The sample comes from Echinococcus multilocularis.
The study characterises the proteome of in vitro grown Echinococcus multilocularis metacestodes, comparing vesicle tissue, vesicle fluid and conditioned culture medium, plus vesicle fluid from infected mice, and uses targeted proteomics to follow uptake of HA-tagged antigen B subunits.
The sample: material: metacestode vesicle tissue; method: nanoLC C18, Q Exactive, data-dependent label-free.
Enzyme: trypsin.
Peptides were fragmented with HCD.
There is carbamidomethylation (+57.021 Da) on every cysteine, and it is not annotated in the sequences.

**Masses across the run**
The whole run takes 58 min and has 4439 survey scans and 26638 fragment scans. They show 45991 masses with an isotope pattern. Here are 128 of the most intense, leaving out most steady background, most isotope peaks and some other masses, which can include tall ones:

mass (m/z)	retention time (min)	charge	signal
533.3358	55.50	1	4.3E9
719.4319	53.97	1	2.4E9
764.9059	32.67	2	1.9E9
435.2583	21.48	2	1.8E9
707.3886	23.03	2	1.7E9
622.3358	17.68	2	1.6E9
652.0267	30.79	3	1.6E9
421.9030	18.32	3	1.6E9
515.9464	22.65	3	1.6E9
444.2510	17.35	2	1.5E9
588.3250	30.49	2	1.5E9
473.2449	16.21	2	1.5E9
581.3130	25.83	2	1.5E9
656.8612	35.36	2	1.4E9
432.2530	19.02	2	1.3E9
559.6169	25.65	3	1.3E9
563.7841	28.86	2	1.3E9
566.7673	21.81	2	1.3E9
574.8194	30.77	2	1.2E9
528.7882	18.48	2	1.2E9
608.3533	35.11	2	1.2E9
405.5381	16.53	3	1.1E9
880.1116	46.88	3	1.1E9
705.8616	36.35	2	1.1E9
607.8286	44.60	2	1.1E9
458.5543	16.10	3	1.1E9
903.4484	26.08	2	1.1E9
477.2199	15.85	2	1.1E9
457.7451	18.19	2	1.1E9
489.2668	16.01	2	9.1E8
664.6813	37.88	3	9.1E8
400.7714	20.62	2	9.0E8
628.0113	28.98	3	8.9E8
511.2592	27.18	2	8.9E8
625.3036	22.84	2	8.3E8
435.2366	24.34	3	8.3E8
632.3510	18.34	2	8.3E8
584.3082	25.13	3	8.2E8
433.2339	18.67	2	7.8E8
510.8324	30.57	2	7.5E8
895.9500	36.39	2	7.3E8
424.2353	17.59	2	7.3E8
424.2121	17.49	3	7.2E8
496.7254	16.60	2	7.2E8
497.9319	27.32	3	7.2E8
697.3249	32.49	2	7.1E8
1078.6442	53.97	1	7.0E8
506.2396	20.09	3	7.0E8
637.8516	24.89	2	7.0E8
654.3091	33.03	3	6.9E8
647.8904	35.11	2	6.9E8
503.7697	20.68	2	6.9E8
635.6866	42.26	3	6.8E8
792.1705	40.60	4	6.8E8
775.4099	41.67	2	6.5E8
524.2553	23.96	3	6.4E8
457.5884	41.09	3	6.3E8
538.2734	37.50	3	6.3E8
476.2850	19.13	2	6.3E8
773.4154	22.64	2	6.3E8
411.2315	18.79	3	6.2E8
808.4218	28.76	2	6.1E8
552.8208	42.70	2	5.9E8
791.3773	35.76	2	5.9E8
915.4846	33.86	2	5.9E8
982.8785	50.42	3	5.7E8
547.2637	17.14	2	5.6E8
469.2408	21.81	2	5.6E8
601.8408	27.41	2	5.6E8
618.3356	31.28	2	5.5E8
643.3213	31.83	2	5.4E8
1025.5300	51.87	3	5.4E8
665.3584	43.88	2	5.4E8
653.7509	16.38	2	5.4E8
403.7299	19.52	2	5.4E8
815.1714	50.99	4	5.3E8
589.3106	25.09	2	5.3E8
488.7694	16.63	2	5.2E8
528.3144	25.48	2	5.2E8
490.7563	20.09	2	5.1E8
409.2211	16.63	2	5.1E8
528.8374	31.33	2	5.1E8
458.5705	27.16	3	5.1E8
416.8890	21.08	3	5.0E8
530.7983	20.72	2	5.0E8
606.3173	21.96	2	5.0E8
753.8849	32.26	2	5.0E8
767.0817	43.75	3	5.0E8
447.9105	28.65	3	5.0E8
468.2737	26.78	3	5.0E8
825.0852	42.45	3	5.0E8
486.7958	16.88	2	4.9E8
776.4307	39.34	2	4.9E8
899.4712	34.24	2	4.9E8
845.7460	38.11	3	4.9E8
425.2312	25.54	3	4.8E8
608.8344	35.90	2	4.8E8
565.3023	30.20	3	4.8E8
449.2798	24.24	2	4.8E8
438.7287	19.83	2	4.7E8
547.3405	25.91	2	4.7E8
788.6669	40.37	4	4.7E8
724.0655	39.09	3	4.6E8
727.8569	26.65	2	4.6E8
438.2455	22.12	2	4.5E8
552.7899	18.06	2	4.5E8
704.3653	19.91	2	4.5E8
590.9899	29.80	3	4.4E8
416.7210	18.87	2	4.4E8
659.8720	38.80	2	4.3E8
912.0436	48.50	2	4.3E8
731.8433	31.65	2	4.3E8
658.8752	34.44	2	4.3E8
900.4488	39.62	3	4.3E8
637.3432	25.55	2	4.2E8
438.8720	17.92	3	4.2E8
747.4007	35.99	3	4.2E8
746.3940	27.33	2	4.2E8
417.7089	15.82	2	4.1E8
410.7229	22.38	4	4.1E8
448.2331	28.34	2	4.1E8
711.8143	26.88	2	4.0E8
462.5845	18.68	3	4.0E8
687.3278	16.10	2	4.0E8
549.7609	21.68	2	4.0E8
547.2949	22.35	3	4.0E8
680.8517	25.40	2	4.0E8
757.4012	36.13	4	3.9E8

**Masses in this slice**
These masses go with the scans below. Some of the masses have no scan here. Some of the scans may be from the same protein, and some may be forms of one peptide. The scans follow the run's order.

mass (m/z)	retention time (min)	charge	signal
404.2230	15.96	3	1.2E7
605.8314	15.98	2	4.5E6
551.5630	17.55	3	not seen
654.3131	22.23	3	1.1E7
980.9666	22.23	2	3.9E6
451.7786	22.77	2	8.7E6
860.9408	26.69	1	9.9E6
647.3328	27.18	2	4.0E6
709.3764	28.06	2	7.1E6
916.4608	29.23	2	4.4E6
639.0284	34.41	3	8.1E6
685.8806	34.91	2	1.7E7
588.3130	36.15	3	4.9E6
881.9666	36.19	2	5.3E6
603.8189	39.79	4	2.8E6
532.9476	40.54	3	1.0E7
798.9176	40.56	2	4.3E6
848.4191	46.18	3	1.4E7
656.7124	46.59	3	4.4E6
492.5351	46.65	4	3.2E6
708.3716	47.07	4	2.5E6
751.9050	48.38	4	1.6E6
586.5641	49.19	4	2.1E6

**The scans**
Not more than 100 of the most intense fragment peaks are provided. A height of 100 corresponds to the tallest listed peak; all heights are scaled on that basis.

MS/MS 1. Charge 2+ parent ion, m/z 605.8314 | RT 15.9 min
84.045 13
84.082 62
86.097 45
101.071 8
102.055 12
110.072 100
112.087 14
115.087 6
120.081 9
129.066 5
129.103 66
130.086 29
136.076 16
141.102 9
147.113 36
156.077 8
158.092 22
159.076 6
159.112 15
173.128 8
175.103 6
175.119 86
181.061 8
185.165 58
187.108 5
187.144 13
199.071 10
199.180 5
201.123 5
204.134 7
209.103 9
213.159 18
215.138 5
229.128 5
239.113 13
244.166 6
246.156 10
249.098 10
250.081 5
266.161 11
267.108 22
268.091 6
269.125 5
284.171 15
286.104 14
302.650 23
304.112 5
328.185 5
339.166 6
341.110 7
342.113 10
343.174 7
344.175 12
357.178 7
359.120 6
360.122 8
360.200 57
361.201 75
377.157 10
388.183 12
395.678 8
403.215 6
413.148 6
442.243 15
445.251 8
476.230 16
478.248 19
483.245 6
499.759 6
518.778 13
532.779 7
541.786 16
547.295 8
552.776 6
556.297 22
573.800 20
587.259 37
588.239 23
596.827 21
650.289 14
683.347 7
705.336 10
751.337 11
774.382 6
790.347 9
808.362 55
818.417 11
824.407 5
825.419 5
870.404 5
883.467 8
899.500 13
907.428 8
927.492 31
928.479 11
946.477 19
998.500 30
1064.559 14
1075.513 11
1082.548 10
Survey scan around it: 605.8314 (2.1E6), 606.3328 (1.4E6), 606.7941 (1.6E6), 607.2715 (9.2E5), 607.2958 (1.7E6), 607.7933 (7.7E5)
Candidate: VLDSLRNEHK - near certain
Protein: Kinesin light chain (EmuJ_000211900, A0A087W1F0)
What each peak is: 84.05 = imm(E-H2O), 84.08 = imm(K-NH3), 86.10 = imm(L/I), 102.06 = imm(E), 110.07 = imm(H), 112.09 = imm(R-NH3), 129.10 = y1-H2O, 130.09 = y1-NH3, 147.11 = y1, 185.17 = a2, 213.16 = b2, 266.16 = y2-H2O, 284.17 = y2, 328.19 = b3, 442.24 = y7^2+, 499.76 = y8^2+, 532.78 = b9^2+, 547.30 = y9-H2O^2+, 556.30 = y9^2+, 596.83 = precursor-H2O^2+, 683.35 = y5, 883.47 = y7, 927.49 = b8, 998.50 = y8, 1064.56 = b9
Likely co-fragmented peptide: ESSVGTGDTMAR (2+, m/z 605.77): 175.12 = y1, 246.16 = y2, 304.11 = b3, 478.25 = y4, 650.29 = y6, 751.34 = y7, 808.36 = y8, 907.43 = y9

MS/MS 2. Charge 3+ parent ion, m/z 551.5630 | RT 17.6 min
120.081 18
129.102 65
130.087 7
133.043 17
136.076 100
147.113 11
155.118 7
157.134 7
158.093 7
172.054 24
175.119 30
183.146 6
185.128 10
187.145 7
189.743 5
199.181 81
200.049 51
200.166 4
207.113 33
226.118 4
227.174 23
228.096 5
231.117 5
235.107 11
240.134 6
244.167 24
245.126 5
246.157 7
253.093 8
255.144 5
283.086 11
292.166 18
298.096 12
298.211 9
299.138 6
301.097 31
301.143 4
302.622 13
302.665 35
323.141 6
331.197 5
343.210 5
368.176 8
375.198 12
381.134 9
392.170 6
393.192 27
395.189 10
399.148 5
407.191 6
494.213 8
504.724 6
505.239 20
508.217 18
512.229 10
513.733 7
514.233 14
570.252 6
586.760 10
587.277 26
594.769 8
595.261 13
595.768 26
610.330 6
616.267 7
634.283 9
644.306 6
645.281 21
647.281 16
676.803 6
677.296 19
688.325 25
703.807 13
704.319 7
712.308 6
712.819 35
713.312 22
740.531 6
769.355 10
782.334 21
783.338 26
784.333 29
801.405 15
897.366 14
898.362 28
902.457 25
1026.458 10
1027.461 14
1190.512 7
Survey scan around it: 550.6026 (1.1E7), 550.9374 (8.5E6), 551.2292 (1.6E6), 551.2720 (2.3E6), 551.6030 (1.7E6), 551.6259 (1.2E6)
Candidate: none found
Part of the spectrum fits: IIAYYKDHHDMSR (3+, m/z 550.27): 175.12 = y1, 227.17 = b2, 298.21 = b3, 393.19 = y3, 508.22 = y4, 645.28 = y5, 782.33 = y6, 897.37 = y7

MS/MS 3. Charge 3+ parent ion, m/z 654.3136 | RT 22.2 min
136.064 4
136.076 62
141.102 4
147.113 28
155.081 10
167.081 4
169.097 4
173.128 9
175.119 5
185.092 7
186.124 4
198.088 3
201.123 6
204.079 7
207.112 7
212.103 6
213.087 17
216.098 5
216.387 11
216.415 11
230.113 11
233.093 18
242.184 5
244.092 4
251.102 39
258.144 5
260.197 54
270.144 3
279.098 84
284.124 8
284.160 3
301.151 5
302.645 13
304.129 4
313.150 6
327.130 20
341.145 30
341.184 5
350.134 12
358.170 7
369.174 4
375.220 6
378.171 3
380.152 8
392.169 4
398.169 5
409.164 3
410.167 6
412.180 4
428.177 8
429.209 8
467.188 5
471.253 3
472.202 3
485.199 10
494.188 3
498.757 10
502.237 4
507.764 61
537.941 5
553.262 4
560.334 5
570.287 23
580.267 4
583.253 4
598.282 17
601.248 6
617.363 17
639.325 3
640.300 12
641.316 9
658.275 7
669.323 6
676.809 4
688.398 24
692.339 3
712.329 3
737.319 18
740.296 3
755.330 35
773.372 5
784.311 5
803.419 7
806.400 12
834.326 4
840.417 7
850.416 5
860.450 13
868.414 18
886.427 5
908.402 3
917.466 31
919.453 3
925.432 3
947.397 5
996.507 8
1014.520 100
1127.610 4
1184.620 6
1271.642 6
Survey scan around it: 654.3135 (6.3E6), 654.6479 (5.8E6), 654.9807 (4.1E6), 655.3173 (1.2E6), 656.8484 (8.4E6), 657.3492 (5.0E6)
Candidate: YDAPDQSGLPGGDAGGKDIK - near certain
Protein: Kinesin light chain (EmuJ_000211900, A0A087W1F0)
What each peak is: 136.08 = imm(Y), 141.10 = internal AP-CO, 147.11 = y1, 155.08 = internal PG, 169.10 = internal AP, 185.09 = internal PD-CO, 186.12 = internal GK, 198.09 = internal QS-H2O, 212.10 = internal PGG, 213.09 = internal PD, 216.10 = internal QS, 242.18 = y2-H2O, 244.09 = internal DQ, 251.10 = a2, 258.14 = internal SGL, 260.20 = y2, 279.10 = b2, 284.12 = internal DAP, 301.15 = internal GKD, 327.13 = internal PGGD, 341.15 = internal PDQ, 350.13 = b3, 358.17 = internal GGKD, 375.22 = y3, 398.17 = internal PGGDA, 412.18 = internal APDQ, 428.18 = internal PDQS, 485.20 = internal PDQSG, 498.76 = y11-H2O^2+, 507.76 = y11^2+, 560.33 = y5, 598.28 = internal PDQSGL, 617.36 = y6, 688.40 = y7, 803.42 = y8, 806.40 = y17^2+, 834.33 = b8, 860.45 = y9, 917.47 = y10, 947.40 = b9, 996.51 = y11-H2O, 1014.52 = y11, 1127.61 = y12, 1184.62 = y13, 1271.64 = y14

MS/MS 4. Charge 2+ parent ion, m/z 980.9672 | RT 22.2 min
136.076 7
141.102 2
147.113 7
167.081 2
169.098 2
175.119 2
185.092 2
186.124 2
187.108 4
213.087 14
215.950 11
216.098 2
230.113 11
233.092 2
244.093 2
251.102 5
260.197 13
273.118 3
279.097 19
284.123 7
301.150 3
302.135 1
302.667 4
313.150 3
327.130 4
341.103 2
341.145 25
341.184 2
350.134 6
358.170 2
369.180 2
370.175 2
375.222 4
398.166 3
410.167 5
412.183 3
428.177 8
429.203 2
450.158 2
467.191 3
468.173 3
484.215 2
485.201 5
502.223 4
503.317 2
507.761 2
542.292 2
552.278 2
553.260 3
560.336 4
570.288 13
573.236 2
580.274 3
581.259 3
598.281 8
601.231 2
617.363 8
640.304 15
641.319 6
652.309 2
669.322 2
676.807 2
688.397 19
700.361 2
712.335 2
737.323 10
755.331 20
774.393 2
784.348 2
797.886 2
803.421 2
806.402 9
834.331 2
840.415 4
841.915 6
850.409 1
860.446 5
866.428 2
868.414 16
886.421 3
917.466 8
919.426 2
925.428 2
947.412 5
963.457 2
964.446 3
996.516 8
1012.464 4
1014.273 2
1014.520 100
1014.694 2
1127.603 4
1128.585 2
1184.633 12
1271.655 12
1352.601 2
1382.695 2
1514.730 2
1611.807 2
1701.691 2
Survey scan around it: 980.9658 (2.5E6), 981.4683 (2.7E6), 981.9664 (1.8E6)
The same neutral mass as scan 3, in a different charge state and at about the same time. Shared peaks include scan 3's y9, y10, y11, y11^2+, y12, y13, y14 and y17^2+.
Candidate: YDAPDQSGLPGGDAGGKDIK - near certain
Protein: Kinesin light chain (EmuJ_000211900, A0A087W1F0)
What each peak is: 136.08 = imm(Y), 141.10 = internal AP-CO, 147.11 = y1, 169.10 = internal AP, 185.09 = internal PD-CO, 186.12 = internal GK, 213.09 = internal PD, 216.10 = internal QS, 244.09 = internal DQ, 251.10 = a2, 260.20 = y2, 273.12 = internal QSG, 279.10 = b2, 284.12 = internal DAP, 301.15 = internal GKD, 327.13 = internal PGGD, 341.15 = internal PDQ, 350.13 = b3, 358.17 = internal GGKD, 375.22 = y3, 398.17 = internal PGGDA, 412.18 = internal APDQ, 428.18 = internal PDQS, 485.20 = internal PDQSG, 503.32 = y4, 507.76 = y11^2+, 560.34 = y5, 598.28 = internal PDQSGL, 617.36 = y6, 688.40 = y7, 700.36 = y15^2+, 797.89 = y17-NH3^2+, 803.42 = y8, 806.40 = y17^2+, 834.33 = b8, 841.92 = y18^2+, 860.45 = y9, 917.47 = y10, 947.41 = b9, 996.52 = y11-H2O, 1014.52 = y11, 1127.60 = y12, 1184.63 = y13, 1271.66 = y14, 1382.70 = y15-NH3, 1514.73 = y16, 1611.81 = y17

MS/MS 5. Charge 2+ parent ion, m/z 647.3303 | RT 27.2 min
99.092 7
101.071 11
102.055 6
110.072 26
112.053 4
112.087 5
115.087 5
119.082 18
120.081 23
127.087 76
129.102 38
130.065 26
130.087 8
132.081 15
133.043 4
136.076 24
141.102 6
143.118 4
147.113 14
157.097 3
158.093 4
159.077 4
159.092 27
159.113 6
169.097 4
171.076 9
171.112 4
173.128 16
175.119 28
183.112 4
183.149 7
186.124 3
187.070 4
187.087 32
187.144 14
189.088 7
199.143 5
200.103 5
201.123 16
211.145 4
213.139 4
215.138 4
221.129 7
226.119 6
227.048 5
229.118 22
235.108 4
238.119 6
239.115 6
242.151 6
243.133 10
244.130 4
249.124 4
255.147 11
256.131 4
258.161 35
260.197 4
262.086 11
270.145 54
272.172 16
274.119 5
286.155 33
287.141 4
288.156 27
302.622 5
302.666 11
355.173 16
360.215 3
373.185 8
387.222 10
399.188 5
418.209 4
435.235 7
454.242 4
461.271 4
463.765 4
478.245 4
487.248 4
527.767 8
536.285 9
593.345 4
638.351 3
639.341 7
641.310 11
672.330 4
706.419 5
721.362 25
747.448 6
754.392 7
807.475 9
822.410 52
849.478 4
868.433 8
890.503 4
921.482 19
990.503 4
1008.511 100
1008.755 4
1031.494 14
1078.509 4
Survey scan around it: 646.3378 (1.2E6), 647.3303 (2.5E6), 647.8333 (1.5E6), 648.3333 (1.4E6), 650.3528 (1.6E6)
Candidate: VWSVTGQTYPR - near certain
Protein: Adenylosuccinate lyase (EmuJ_000056300, A0A087VXG3)
What each peak is: 101.07 = imm(Q), 112.09 = imm(R-NH3), 136.08 = imm(Y), 158.09 = y1-NH3, 159.09 = imm(W), 175.12 = y1, 255.15 = y2-NH3, 258.16 = a2, 270.15 = internal SVT-H2O, 272.17 = y2, 286.16 = b2, 288.16 = internal SVT, 355.17 = b3-H2O, 373.19 = b3, 418.21 = y3-NH3, 435.24 = y3, 454.24 = b4-H2O, 536.29 = y4, 721.36 = y6, 822.41 = y7, 921.48 = y8, 990.50 = y9-H2O, 1008.51 = y9

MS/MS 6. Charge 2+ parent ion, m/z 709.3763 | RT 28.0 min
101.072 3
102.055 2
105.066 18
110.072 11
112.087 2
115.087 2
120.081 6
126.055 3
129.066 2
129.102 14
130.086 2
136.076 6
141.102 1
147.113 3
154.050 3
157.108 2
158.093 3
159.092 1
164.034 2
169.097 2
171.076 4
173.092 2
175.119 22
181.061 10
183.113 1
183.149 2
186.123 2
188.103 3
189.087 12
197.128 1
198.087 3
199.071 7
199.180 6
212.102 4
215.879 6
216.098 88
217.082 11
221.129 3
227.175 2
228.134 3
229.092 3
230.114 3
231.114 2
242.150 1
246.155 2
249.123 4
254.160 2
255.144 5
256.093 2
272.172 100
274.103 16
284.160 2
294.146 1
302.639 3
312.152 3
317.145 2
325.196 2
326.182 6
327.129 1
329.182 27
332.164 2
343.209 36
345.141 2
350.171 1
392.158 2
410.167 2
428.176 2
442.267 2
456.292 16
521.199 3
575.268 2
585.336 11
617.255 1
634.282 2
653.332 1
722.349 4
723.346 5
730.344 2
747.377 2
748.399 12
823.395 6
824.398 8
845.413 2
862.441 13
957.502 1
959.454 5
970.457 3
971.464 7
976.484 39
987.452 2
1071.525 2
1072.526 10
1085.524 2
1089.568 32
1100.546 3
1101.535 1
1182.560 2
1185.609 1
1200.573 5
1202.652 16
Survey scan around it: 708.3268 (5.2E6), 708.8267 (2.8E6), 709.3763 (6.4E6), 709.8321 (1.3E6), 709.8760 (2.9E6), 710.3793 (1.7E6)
Candidate: SQIINNYEIPAR - near certain
Protein: Kinesin light chain (EmuJ_000211900, A0A087W1F0)
What each peak is: 101.07 = imm(Q), 102.06 = imm(E), 112.09 = imm(R-NH3), 136.08 = imm(Y), 141.10 = internal PA-CO, 157.11 = y1-H2O, 158.09 = y1-NH3, 169.10 = internal PA, 175.12 = y1, 188.10 = a2, 198.09 = b2-H2O, 199.07 = b2-NH3, 199.18 = internal II-CO, 216.10 = b2, 227.18 = internal II, 228.13 = internal IN, 229.09 = internal NN, 242.15 = internal QI, 246.16 = y2, 312.15 = b3-NH3, 325.20 = y3-H2O, 326.18 = y3-NH3, 329.18 = b3, 343.21 = y3, 392.16 = internal NNY, 442.27 = b4, 456.29 = y4, 521.20 = internal NNYE, 585.34 = y5, 748.40 = y6, 845.41 = y7-NH3, 862.44 = y7, 959.45 = y8-NH3, 976.48 = y8, 1089.57 = y9, 1202.65 = y10

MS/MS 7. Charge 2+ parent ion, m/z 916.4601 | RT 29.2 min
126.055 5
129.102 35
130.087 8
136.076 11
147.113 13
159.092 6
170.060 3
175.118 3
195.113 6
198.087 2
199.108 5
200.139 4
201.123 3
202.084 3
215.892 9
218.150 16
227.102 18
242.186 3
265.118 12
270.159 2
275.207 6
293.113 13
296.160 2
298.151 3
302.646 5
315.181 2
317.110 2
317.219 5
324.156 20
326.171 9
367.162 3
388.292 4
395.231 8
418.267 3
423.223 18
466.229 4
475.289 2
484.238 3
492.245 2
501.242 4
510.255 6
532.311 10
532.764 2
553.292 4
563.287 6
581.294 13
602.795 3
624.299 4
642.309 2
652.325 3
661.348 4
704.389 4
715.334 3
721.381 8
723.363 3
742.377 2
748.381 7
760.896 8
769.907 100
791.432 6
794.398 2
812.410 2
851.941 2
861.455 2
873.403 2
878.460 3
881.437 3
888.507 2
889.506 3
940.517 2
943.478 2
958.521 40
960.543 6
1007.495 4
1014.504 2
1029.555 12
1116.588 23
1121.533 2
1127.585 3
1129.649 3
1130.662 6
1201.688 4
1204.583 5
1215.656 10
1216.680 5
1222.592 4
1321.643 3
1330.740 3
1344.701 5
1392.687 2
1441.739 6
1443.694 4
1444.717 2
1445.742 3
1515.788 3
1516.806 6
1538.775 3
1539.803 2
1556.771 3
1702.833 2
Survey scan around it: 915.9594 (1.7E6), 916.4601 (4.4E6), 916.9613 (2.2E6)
Candidate: YEPPEVSAPLSEGGTVAK via the M+1 peak - near certain
Protein: Phosphatidylinositol 4-kinase type 2 (EmuJ_000947300, A0A068YHH4)
What each peak is: 129.10 = y1-H2O, 130.09 = y1-NH3, 136.08 = imm(Y), 147.11 = y1, 195.11 = internal PP, 199.11 = internal EP-CO, 200.14 = y2-H2O, 201.12 = y2-NH3, 218.15 = y2, 227.10 = internal EP, 265.12 = a2, 293.11 = b2, 317.22 = y3, 324.16 = internal EPP, 326.17 = internal PEV, 418.27 = y4, 423.22 = internal PPEV, 475.29 = y5, 484.24 = internal PEVSA, 510.26 = internal PPEVS, 532.31 = y6, 581.29 = internal PPEVSA, 661.35 = y7, 715.33 = b6, 721.38 = y15^2+, 748.38 = y8, 760.90 = y16-H2O^2+, 769.91 = y16^2+, 873.40 = b8, 940.52 = y10-H2O, 958.52 = y10, 1029.56 = y11, 1116.59 = y12, 1215.66 = y13, 1344.70 = y14, 1441.74 = y15

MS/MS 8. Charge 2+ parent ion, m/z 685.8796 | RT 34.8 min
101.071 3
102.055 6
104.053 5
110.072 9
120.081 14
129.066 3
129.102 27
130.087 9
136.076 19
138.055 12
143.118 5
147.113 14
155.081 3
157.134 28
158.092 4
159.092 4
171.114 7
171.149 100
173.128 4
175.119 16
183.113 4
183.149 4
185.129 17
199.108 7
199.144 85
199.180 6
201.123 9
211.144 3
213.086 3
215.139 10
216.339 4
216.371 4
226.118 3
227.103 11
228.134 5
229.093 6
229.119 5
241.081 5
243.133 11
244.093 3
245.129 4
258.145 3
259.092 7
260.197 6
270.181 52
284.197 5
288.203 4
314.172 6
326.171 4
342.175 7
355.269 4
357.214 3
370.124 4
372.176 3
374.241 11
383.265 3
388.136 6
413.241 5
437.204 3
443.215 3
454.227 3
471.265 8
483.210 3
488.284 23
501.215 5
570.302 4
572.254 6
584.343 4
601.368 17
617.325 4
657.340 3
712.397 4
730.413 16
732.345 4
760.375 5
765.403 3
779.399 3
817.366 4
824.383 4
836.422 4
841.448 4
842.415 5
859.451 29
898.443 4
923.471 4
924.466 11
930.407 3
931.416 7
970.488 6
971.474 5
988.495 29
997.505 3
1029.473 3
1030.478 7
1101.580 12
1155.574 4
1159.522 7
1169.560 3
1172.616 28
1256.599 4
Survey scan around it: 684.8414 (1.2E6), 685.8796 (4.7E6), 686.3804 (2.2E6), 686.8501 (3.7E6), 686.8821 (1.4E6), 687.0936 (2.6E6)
Candidate: VVALEEEINNLK - near certain
Protein: Kinesin light chain (EmuJ_000211900, A0A087W1F0)
What each peak is: 102.06 = imm(E), 129.10 = y1-H2O, 130.09 = y1-NH3, 143.12 = internal VA-CO, 147.11 = y1, 157.13 = internal AL-CO, 171.11 = internal VA, 171.15 = a2, 185.13 = internal AL, 199.14 = b2, 215.14 = internal LE-CO, 228.13 = internal IN, 229.09 = internal NN, 241.08 = internal EE-H2O, 243.13 = internal LE, 259.09 = internal EE, 260.20 = y2, 270.18 = b3, 284.20 = internal VAL, 314.17 = internal ALE, 342.18 = internal INN, 355.27 = a4, 357.21 = y3-NH3, 370.12 = internal EEE-H2O, 372.18 = internal LEE, 374.24 = y3, 383.27 = b4, 388.14 = internal EEE, 413.24 = internal VALE, 443.22 = internal ALEE, 488.28 = y4, 584.34 = y5-NH3, 601.37 = y5, 712.40 = y6-H2O, 730.41 = y6, 841.45 = y7-H2O, 859.45 = y7, 970.49 = y8-H2O, 971.47 = y8-NH3, 988.50 = y8, 1101.58 = y9, 1172.62 = y10

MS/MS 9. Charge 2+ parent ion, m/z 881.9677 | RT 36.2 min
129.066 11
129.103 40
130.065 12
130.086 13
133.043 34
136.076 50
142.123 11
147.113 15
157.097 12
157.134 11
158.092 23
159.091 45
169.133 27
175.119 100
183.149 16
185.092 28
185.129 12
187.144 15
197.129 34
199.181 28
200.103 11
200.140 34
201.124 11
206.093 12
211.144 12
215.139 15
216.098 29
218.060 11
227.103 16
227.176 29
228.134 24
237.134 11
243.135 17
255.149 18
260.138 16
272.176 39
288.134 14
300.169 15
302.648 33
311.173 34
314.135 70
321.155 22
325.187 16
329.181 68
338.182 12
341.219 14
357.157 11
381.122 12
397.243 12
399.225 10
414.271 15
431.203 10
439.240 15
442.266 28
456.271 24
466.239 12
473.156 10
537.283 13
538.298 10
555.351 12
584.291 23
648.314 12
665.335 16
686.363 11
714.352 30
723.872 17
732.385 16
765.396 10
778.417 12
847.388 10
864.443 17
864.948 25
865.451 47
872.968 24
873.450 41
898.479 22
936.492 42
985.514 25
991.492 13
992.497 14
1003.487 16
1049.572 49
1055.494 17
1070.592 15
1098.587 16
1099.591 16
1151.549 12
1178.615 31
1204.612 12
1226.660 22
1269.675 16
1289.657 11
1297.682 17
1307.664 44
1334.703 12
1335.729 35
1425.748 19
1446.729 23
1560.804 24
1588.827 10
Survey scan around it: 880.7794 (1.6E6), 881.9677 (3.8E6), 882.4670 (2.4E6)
Candidate: WLREELASLQAQYR - near certain
Protein: Kinesin light chain (EmuJ_000211900, A0A087W1F0)
What each peak is: 136.08 = imm(Y), 157.13 = internal LA-CO, 158.09 = y1-NH3, 159.09 = imm(W), 175.12 = y1, 185.13 = internal LA, 200.10 = internal QA, 201.12 = internal SL, 215.14 = internal EL-CO, 243.14 = internal EL, 272.18 = a2, 300.17 = b2, 311.17 = internal SLQ-H2O, 321.16 = y2-NH3, 329.18 = internal SLQ, 338.18 = y2, 439.24 = b3-NH3, 456.27 = b3, 466.24 = y3, 537.28 = y4, 648.31 = y5-NH3, 665.34 = y5, 686.36 = a5, 714.35 = b5, 723.87 = y12-NH3^2+, 732.39 = y12^2+, 778.42 = y6, 865.45 = y7, 872.97 = precursor-H2O^2+, 873.45 = precursor-NH3^2+, 898.48 = b7, 936.49 = y8, 985.51 = b8, 1049.57 = y9, 1070.59 = a9, 1098.59 = b9, 1099.59 = b9 isotope, 1178.62 = y10, 1226.66 = b10, 1289.66 = y11-H2O, 1297.68 = b11, 1307.66 = y11, 1425.75 = b12, 1446.73 = y12-NH3, 1588.83 = b13

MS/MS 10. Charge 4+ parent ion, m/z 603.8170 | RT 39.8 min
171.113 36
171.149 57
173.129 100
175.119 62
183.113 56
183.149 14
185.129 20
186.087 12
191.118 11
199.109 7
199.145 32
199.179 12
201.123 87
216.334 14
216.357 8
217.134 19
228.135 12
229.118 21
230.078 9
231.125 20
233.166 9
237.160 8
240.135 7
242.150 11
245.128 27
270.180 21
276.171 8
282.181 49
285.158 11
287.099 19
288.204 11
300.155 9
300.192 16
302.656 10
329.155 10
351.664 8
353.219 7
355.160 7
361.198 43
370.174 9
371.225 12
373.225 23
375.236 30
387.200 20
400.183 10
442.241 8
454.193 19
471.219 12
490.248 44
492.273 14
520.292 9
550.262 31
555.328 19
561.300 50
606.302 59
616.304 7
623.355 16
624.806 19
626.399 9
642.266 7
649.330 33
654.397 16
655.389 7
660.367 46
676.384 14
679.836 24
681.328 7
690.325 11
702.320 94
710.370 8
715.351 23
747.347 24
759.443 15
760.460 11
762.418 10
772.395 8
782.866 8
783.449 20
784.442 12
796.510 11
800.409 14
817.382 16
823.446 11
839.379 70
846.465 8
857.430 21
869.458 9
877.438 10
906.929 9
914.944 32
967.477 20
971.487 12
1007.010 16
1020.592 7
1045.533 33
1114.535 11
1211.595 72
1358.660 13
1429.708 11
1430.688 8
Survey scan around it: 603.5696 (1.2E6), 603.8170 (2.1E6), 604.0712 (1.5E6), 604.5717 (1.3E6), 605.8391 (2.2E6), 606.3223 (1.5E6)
Candidate: VTVVAIDNGLAFPFKHPDEWR via the M+1 peak - near certain
Protein: Phosphatidylinositol 4-kinase type 2 (EmuJ_000947300, A0A068YHH4)
What each peak is: 171.11 = internal VA, 171.15 = internal VV-CO, 173.13 = a2, 175.12 = y1, 183.11 = b2-H2O, 185.13 = internal AI, 199.15 = internal VV, 201.12 = b2, 217.13 = internal FP-CO, 229.12 = internal ID, 230.08 = internal DN, 242.15 = internal GLA, 245.13 = internal FP, 270.18 = internal VVA, 276.17 = internal FK, 282.18 = b3-H2O, 285.16 = internal NGL, 287.10 = internal DNG, 300.16 = internal AID, 300.19 = b3, 351.66 = y5^2+, 361.20 = y2, 373.23 = internal PFK, 400.18 = internal IDNG, 520.29 = internal FPFK, 606.30 = y9^2+, 679.84 = y10^2+, 702.32 = y5, 715.35 = y11^2+, 800.41 = y13^2+, 839.38 = y6, 846.47 = b16-H2O^2+, 857.43 = y14^2+, 914.94 = y15^2+, 967.48 = y7, 971.49 = y16^2+, 1007.01 = y17^2+, 1114.54 = y8, 1211.60 = y9, 1358.66 = y10, 1429.71 = y11

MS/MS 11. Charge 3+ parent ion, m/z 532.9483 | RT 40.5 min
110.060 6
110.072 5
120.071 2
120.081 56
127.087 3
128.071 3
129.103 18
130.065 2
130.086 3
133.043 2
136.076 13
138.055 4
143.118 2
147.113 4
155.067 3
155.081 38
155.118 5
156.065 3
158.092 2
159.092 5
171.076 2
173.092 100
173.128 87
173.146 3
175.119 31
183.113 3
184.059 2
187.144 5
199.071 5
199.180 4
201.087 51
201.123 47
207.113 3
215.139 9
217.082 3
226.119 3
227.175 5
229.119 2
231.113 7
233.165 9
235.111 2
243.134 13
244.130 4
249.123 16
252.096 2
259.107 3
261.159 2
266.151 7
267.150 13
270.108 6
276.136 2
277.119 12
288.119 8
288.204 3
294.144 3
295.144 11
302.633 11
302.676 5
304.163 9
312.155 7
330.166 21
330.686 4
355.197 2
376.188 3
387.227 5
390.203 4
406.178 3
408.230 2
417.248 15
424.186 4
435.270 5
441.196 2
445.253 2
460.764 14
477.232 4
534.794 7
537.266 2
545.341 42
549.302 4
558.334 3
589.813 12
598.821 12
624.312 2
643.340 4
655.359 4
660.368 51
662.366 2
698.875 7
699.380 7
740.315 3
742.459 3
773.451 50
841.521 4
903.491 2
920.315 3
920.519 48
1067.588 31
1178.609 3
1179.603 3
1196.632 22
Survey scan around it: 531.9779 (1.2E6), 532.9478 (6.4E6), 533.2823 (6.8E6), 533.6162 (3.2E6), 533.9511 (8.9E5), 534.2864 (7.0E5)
Candidate: AESLEFFIDKIER - near certain
Protein: Kinesin light chain (EmuJ_000211900, A0A087W1F0)
What each peak is: 120.08 = imm(F), 158.09 = y1-NH3, 173.09 = a2, 173.13 = internal SL-CO, 175.12 = y1, 183.11 = internal SL-H2O, 199.07 = internal ES-H2O, 201.09 = b2, 201.12 = internal SL, 215.14 = internal LE-CO, 217.08 = internal ES, 229.12 = internal ID, 233.17 = internal FI-CO, 243.13 = internal LE, 244.13 = internal DK, 249.12 = internal EF-CO, 259.11 = internal EF-H2O, 261.16 = internal FI, 267.15 = internal FF-CO, 270.11 = b3-H2O, 277.12 = internal EF, 288.12 = b3, 295.14 = internal FF, 304.16 = y2, 312.16 = internal ESL-H2O, 330.17 = internal ESL, 330.69 = y5^2+, 376.19 = internal FID, 387.23 = y6^2+, 390.20 = internal LEF, 406.18 = internal EFF-H2O, 408.23 = internal FFI, 417.25 = y3, 424.19 = internal EFF, 460.76 = y7^2+, 477.23 = internal SLEF, 545.34 = y4, 589.81 = y9-H2O^2+, 598.82 = y9^2+, 643.34 = y5-NH3, 655.36 = y10^2+, 660.37 = y5, 698.88 = y11^2+, 699.38 = y11^2+ isotope, 773.45 = y6, 903.49 = y7-NH3, 920.52 = y7, 1067.59 = y8, 1179.60 = y9-NH3, 1196.63 = y9

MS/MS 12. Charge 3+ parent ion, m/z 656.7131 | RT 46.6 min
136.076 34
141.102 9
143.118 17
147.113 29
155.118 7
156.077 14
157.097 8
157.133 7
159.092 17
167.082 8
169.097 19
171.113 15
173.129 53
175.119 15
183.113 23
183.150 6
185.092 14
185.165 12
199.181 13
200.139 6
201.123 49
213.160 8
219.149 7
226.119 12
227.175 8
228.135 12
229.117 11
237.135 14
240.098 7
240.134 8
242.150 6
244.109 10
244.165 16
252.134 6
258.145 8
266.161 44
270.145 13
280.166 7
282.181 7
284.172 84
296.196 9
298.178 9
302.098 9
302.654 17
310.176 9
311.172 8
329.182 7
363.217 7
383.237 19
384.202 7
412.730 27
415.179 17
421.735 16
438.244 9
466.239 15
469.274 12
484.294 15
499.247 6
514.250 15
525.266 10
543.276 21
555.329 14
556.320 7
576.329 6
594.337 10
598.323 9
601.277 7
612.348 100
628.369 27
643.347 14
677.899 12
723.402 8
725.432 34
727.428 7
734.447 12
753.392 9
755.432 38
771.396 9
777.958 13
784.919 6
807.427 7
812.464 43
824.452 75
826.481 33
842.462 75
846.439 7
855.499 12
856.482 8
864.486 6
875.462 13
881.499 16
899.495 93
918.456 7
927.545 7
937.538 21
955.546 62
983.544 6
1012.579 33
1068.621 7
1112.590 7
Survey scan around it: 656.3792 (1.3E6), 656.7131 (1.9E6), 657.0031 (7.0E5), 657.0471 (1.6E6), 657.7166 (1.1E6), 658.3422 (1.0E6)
Candidate: KLDADLVSILSSLGATVHK via the M+1 peak - near certain
Protein: Adenylosuccinate lyase (EmuJ_000056300, A0A087VXG3)
What each peak is: 143.12 = internal LG-CO, 147.11 = y1, 171.11 = internal LG, 173.13 = internal SI-CO, 183.11 = internal SI-H2O, 185.17 = internal LV-CO, 199.18 = internal IL-CO, 201.12 = internal SI, 213.16 = internal LV, 227.18 = internal IL, 229.12 = internal LD, 237.14 = internal VH, 240.13 = internal SLG-H2O, 242.15 = internal LGA, 258.15 = internal SLG, 266.16 = y2-H2O, 284.17 = y2, 302.10 = internal DAD, 329.18 = internal SLGA, 363.22 = y7^2+, 383.24 = y3, 412.73 = b8-H2O^2+, 421.74 = b8^2+, 469.27 = b9-H2O^2+, 484.29 = y4, 525.27 = b5-H2O, 543.28 = b5, 555.33 = y5, 594.34 = y6-H2O, 612.35 = y6, 725.43 = y7, 755.43 = b7, 812.46 = y8, 824.45 = b8-H2O, 842.46 = b8, 899.50 = y9, 937.54 = b9-H2O, 955.55 = b9, 1012.58 = y10, 1068.62 = b10

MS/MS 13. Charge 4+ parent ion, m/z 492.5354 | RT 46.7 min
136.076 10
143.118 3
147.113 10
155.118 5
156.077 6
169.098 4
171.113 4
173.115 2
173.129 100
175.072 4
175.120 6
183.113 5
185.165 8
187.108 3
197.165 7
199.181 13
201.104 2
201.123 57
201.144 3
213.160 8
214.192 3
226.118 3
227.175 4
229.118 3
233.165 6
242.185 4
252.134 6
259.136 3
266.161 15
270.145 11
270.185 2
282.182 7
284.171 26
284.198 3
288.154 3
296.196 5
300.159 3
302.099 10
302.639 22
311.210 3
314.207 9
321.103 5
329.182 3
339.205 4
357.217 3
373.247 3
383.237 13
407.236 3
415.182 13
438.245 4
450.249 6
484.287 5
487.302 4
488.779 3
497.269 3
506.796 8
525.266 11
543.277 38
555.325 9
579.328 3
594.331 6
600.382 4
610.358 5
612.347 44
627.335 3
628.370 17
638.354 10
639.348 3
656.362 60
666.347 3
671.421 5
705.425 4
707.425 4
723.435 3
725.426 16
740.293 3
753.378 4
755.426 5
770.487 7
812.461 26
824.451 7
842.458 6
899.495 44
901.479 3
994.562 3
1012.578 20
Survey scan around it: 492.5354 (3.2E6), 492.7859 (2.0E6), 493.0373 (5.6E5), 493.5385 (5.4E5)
Candidate: KLDADLVSILSSLGATVHK - near certain
Protein: Adenylosuccinate lyase (EmuJ_000056300, A0A087VXG3)
What each peak is: 143.12 = internal LG-CO, 147.11 = y1, 169.10 = internal VS-H2O, 171.11 = internal LG, 173.13 = internal SI-CO, 175.07 = internal SS, 183.11 = internal SI-H2O, 185.17 = internal LV-CO, 187.11 = internal VS, 199.18 = internal IL-CO, 201.12 = internal SI, 213.16 = internal LV, 214.19 = a2, 227.18 = internal IL, 229.12 = internal LD, 242.19 = b2, 266.16 = y2-H2O, 270.15 = internal LSS-H2O, 284.17 = y2, 288.15 = internal LSS, 296.20 = internal SIL-H2O, 302.10 = internal DAD, 314.21 = internal SIL, 329.18 = internal SLGA, 339.21 = b3-H2O, 357.22 = b3, 383.24 = y3, 415.18 = internal LDAD, 450.25 = y9^2+, 484.29 = y4, 506.80 = y10^2+, 525.27 = b5-H2O, 543.28 = b5, 555.33 = y5, 594.33 = y6-H2O, 612.35 = y6, 628.37 = a6, 638.35 = b6-H2O, 656.36 = b6, 707.43 = y7-H2O, 725.43 = y7, 755.43 = b7, 812.46 = y8, 824.45 = b8-H2O, 842.46 = b8, 899.50 = y9, 994.56 = y10-H2O, 1012.58 = y10

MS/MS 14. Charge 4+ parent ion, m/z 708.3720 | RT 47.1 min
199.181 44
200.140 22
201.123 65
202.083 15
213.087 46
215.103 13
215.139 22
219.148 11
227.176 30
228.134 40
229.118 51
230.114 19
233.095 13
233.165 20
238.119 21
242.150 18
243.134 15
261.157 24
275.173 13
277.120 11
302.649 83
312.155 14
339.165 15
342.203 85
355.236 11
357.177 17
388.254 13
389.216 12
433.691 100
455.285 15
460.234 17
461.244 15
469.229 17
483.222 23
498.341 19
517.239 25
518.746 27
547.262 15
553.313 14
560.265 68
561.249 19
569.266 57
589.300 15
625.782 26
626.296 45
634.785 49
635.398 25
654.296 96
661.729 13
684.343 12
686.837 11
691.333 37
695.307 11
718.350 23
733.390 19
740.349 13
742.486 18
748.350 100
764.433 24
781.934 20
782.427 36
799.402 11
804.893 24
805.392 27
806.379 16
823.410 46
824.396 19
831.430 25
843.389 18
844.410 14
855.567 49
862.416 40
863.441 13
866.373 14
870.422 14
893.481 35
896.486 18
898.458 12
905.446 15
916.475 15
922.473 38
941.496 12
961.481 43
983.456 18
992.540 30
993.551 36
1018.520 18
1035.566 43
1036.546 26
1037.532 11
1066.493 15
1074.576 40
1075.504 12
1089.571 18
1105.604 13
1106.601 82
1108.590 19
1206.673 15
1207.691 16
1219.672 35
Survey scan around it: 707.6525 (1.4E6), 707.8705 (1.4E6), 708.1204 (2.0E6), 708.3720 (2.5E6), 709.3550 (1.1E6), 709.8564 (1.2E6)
Candidate: TSGRDHPDVATMLNILALVYRDQNK via the M+3 peak - near certain
Protein: Kinesin light chain (EmuJ_000211900, A0A087W1F0)
What each peak is: 261.16 = y2, 312.16 = internal PDV, 389.22 = y3, 433.69 = b8^2+, 483.22 = b9^2+, 517.24 = b5, 518.75 = b10^2+, 560.27 = b11-H2O^2+, 569.27 = b11^2+, 625.78 = b12-H2O^2+, 626.30 = a6, 634.79 = b12^2+, 654.30 = b6, 691.33 = b13^2+, 748.35 = b14^2+, 804.89 = b15^2+, 805.39 = y6-H2O, 806.38 = y6-NH3, 823.41 = y6, 866.37 = b8, 896.49 = y15^2+, 905.45 = y7-NH3, 922.47 = y7, 1018.52 = y8-NH3, 1035.57 = y8, 1089.57 = y9-NH3, 1106.60 = y9, 1219.67 = y10

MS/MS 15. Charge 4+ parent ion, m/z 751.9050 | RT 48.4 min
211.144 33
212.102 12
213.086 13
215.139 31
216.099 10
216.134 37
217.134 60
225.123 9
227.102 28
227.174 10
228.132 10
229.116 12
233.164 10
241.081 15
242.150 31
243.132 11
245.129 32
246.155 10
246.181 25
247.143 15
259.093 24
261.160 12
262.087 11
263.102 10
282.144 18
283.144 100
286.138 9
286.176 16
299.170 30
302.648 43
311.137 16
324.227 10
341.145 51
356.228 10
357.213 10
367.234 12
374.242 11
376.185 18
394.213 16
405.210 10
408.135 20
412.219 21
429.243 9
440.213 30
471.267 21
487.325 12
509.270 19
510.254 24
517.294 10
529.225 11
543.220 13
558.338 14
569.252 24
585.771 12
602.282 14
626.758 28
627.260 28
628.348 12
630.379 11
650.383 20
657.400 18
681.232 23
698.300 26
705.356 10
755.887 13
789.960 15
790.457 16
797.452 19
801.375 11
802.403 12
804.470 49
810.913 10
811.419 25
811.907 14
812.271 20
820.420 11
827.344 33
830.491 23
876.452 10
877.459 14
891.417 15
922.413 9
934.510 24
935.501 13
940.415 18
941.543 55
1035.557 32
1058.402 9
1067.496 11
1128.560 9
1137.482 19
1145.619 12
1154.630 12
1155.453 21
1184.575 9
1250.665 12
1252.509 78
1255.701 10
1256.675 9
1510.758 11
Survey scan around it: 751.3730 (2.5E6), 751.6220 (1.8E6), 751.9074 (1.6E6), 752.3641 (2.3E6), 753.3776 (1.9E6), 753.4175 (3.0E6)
Candidate: IPFSDN[Deamidated]ICNHILPLITNVHFVNGLVR via the M+1 peak - toss-up; IPFSDNICN[Deamidated]HILPLITNVHFVNGLVR via the M+1 peak - long shot; IPFSDNICNHILPLITNVHFVNGLVR via the M+2 peak - long shot
The 1 Da shift has two readings: isotope or deamidation.
Protein: Phosphatidylinositol 4-kinase type 2 (EmuJ_000947300, A0A068YHH4)
What each peak is under the best match: 211.14 = b2, 471.27 = y8^2+, 558.34 = y5, 628.35 = y11^2+, 657.40 = y6, 789.96 = y14^2+, 790.46 = y14^2+ isotope, 804.47 = y7, 941.54 = y8, 1154.63 = y10, 1255.70 = y11

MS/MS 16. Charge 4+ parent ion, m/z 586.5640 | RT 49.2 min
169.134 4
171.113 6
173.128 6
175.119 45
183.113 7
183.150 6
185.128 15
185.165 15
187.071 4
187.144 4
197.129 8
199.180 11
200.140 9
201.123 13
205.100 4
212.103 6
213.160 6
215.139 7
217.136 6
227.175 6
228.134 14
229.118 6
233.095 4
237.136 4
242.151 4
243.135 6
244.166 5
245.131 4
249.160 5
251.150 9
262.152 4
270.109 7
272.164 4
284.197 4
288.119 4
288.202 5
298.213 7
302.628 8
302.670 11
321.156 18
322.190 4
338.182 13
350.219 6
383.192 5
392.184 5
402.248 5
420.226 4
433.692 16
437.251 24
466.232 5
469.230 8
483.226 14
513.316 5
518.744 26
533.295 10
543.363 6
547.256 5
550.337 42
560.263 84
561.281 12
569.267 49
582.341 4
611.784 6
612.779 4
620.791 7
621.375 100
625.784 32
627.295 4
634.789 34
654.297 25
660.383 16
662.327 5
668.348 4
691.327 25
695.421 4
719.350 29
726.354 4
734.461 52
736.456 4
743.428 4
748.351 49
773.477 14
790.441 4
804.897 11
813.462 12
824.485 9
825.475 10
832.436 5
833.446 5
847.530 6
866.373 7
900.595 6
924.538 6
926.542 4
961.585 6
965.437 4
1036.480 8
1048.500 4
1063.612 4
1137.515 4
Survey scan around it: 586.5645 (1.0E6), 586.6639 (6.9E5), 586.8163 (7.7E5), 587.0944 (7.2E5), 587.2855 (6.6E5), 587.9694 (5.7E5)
Candidate: TSGRDHPDVATMLNILALVYR via the M+1 peak - near certain
Protein: Kinesin light chain (EmuJ_000211900, A0A087W1F0)
What each peak is: 171.11 = internal VA, 175.12 = y1, 185.13 = internal LA, 185.17 = internal LV-CO, 199.18 = internal IL-CO, 200.14 = internal LN-CO, 205.10 = internal TM-CO, 213.16 = internal LV, 217.14 = internal ML-CO, 227.18 = internal IL, 228.13 = internal LN, 233.10 = internal TM, 245.13 = internal ML, 284.20 = internal ALV, 298.21 = internal ILA, 321.16 = y2-NH3, 338.18 = y2, 383.19 = internal PDVA, 420.23 = y3-NH3, 433.69 = b8^2+, 437.25 = y3, 483.23 = b9^2+, 518.74 = b10^2+, 550.34 = y4, 560.26 = b11-H2O^2+, 569.27 = b11^2+, 621.38 = y5, 625.78 = b12-H2O^2+, 634.79 = b12^2+, 654.30 = b6, 691.33 = b13^2+, 734.46 = y6, 748.35 = b14^2+, 804.90 = b15^2+, 847.53 = y7, 866.37 = b8, 961.59 = y8, 965.44 = b9, 1036.48 = b10, 1137.52 = b11

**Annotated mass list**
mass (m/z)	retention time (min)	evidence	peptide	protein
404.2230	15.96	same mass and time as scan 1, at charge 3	VLDSLRNEHK	Kinesin light chain (A0A087W1F0)
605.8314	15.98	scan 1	VLDSLRNEHK	Kinesin light chain (A0A087W1F0)
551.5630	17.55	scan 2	unassigned	-
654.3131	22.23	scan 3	YDAPDQSGLPGGDAGGKDIK	Kinesin light chain (A0A087W1F0)
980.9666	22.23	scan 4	YDAPDQSGLPGGDAGGKDIK	Kinesin light chain (A0A087W1F0)
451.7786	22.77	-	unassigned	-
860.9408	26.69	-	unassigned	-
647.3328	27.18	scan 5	VWSVTGQTYPR	Adenylosuccinate lyase (A0A087VXG3)
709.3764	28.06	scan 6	SQIINNYEIPAR	Kinesin light chain (A0A087W1F0)
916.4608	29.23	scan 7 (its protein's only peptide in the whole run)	YEPPEVSAPLSEGGTVAK via the M+1 peak	Phosphatidylinositol 4-kinase type 2 (A0A068YHH4) (rests on one peptide)
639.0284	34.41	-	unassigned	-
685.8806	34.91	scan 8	VVALEEEINNLK	Kinesin light chain (A0A087W1F0)
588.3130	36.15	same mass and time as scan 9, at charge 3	WLREELASLQAQYR	Kinesin light chain (A0A087W1F0)
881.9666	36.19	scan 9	WLREELASLQAQYR	Kinesin light chain (A0A087W1F0)
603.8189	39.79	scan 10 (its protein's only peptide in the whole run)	VTVVAIDNGLAFPFKHPDEWR via the M+1 peak	Phosphatidylinositol 4-kinase type 2 (A0A068YHH4) (rests on one peptide)
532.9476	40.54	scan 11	AESLEFFIDKIER	Kinesin light chain (A0A087W1F0)
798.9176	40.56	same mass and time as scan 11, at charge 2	AESLEFFIDKIER	Kinesin light chain (A0A087W1F0)
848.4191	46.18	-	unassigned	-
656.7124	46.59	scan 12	KLDADLVSILSSLGATVHK via the M+1 peak	Adenylosuccinate lyase (A0A087VXG3)
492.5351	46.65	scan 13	KLDADLVSILSSLGATVHK	Adenylosuccinate lyase (A0A087VXG3)
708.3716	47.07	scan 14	TSGRDHPDVATMLNILALVYRDQNK via the M+3 peak	Kinesin light chain (A0A087W1F0)
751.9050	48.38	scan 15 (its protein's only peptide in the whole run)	IPFSDN[Deamidated]ICNHILPLITNVHFVNGLVR via the M+1 peak (uncertain)	Phosphatidylinositol 4-kinase type 2 (A0A068YHH4) (rests on one peptide)
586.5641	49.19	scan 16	TSGRDHPDVATMLNILALVYR via the M+1 peak	Kinesin light chain (A0A087W1F0)

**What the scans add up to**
- Scans 1, 3, 4, 6, 8, 9, 11, 14 and 16: 8 peptides of Kinesin light chain (EmuJ_000211900, A0A087W1F0). These scans cover residues 19-28, 49-61, 99-112, 118-129, 137-156, 180-191 and 225-249 of its 485 residues.
- Scans 5, 12 and 13: 2 peptides of Adenylosuccinate lyase (EmuJ_000056300, A0A087VXG3). These scans cover residues 229-258 of its 479 residues.
- Scans 7, 10 and 15: 3 peptides of Phosphatidylinositol 4-kinase type 2 (EmuJ_000947300, A0A068YHH4). These scans cover residues 77-94, 113-133 and 147-172 of its 302 residues.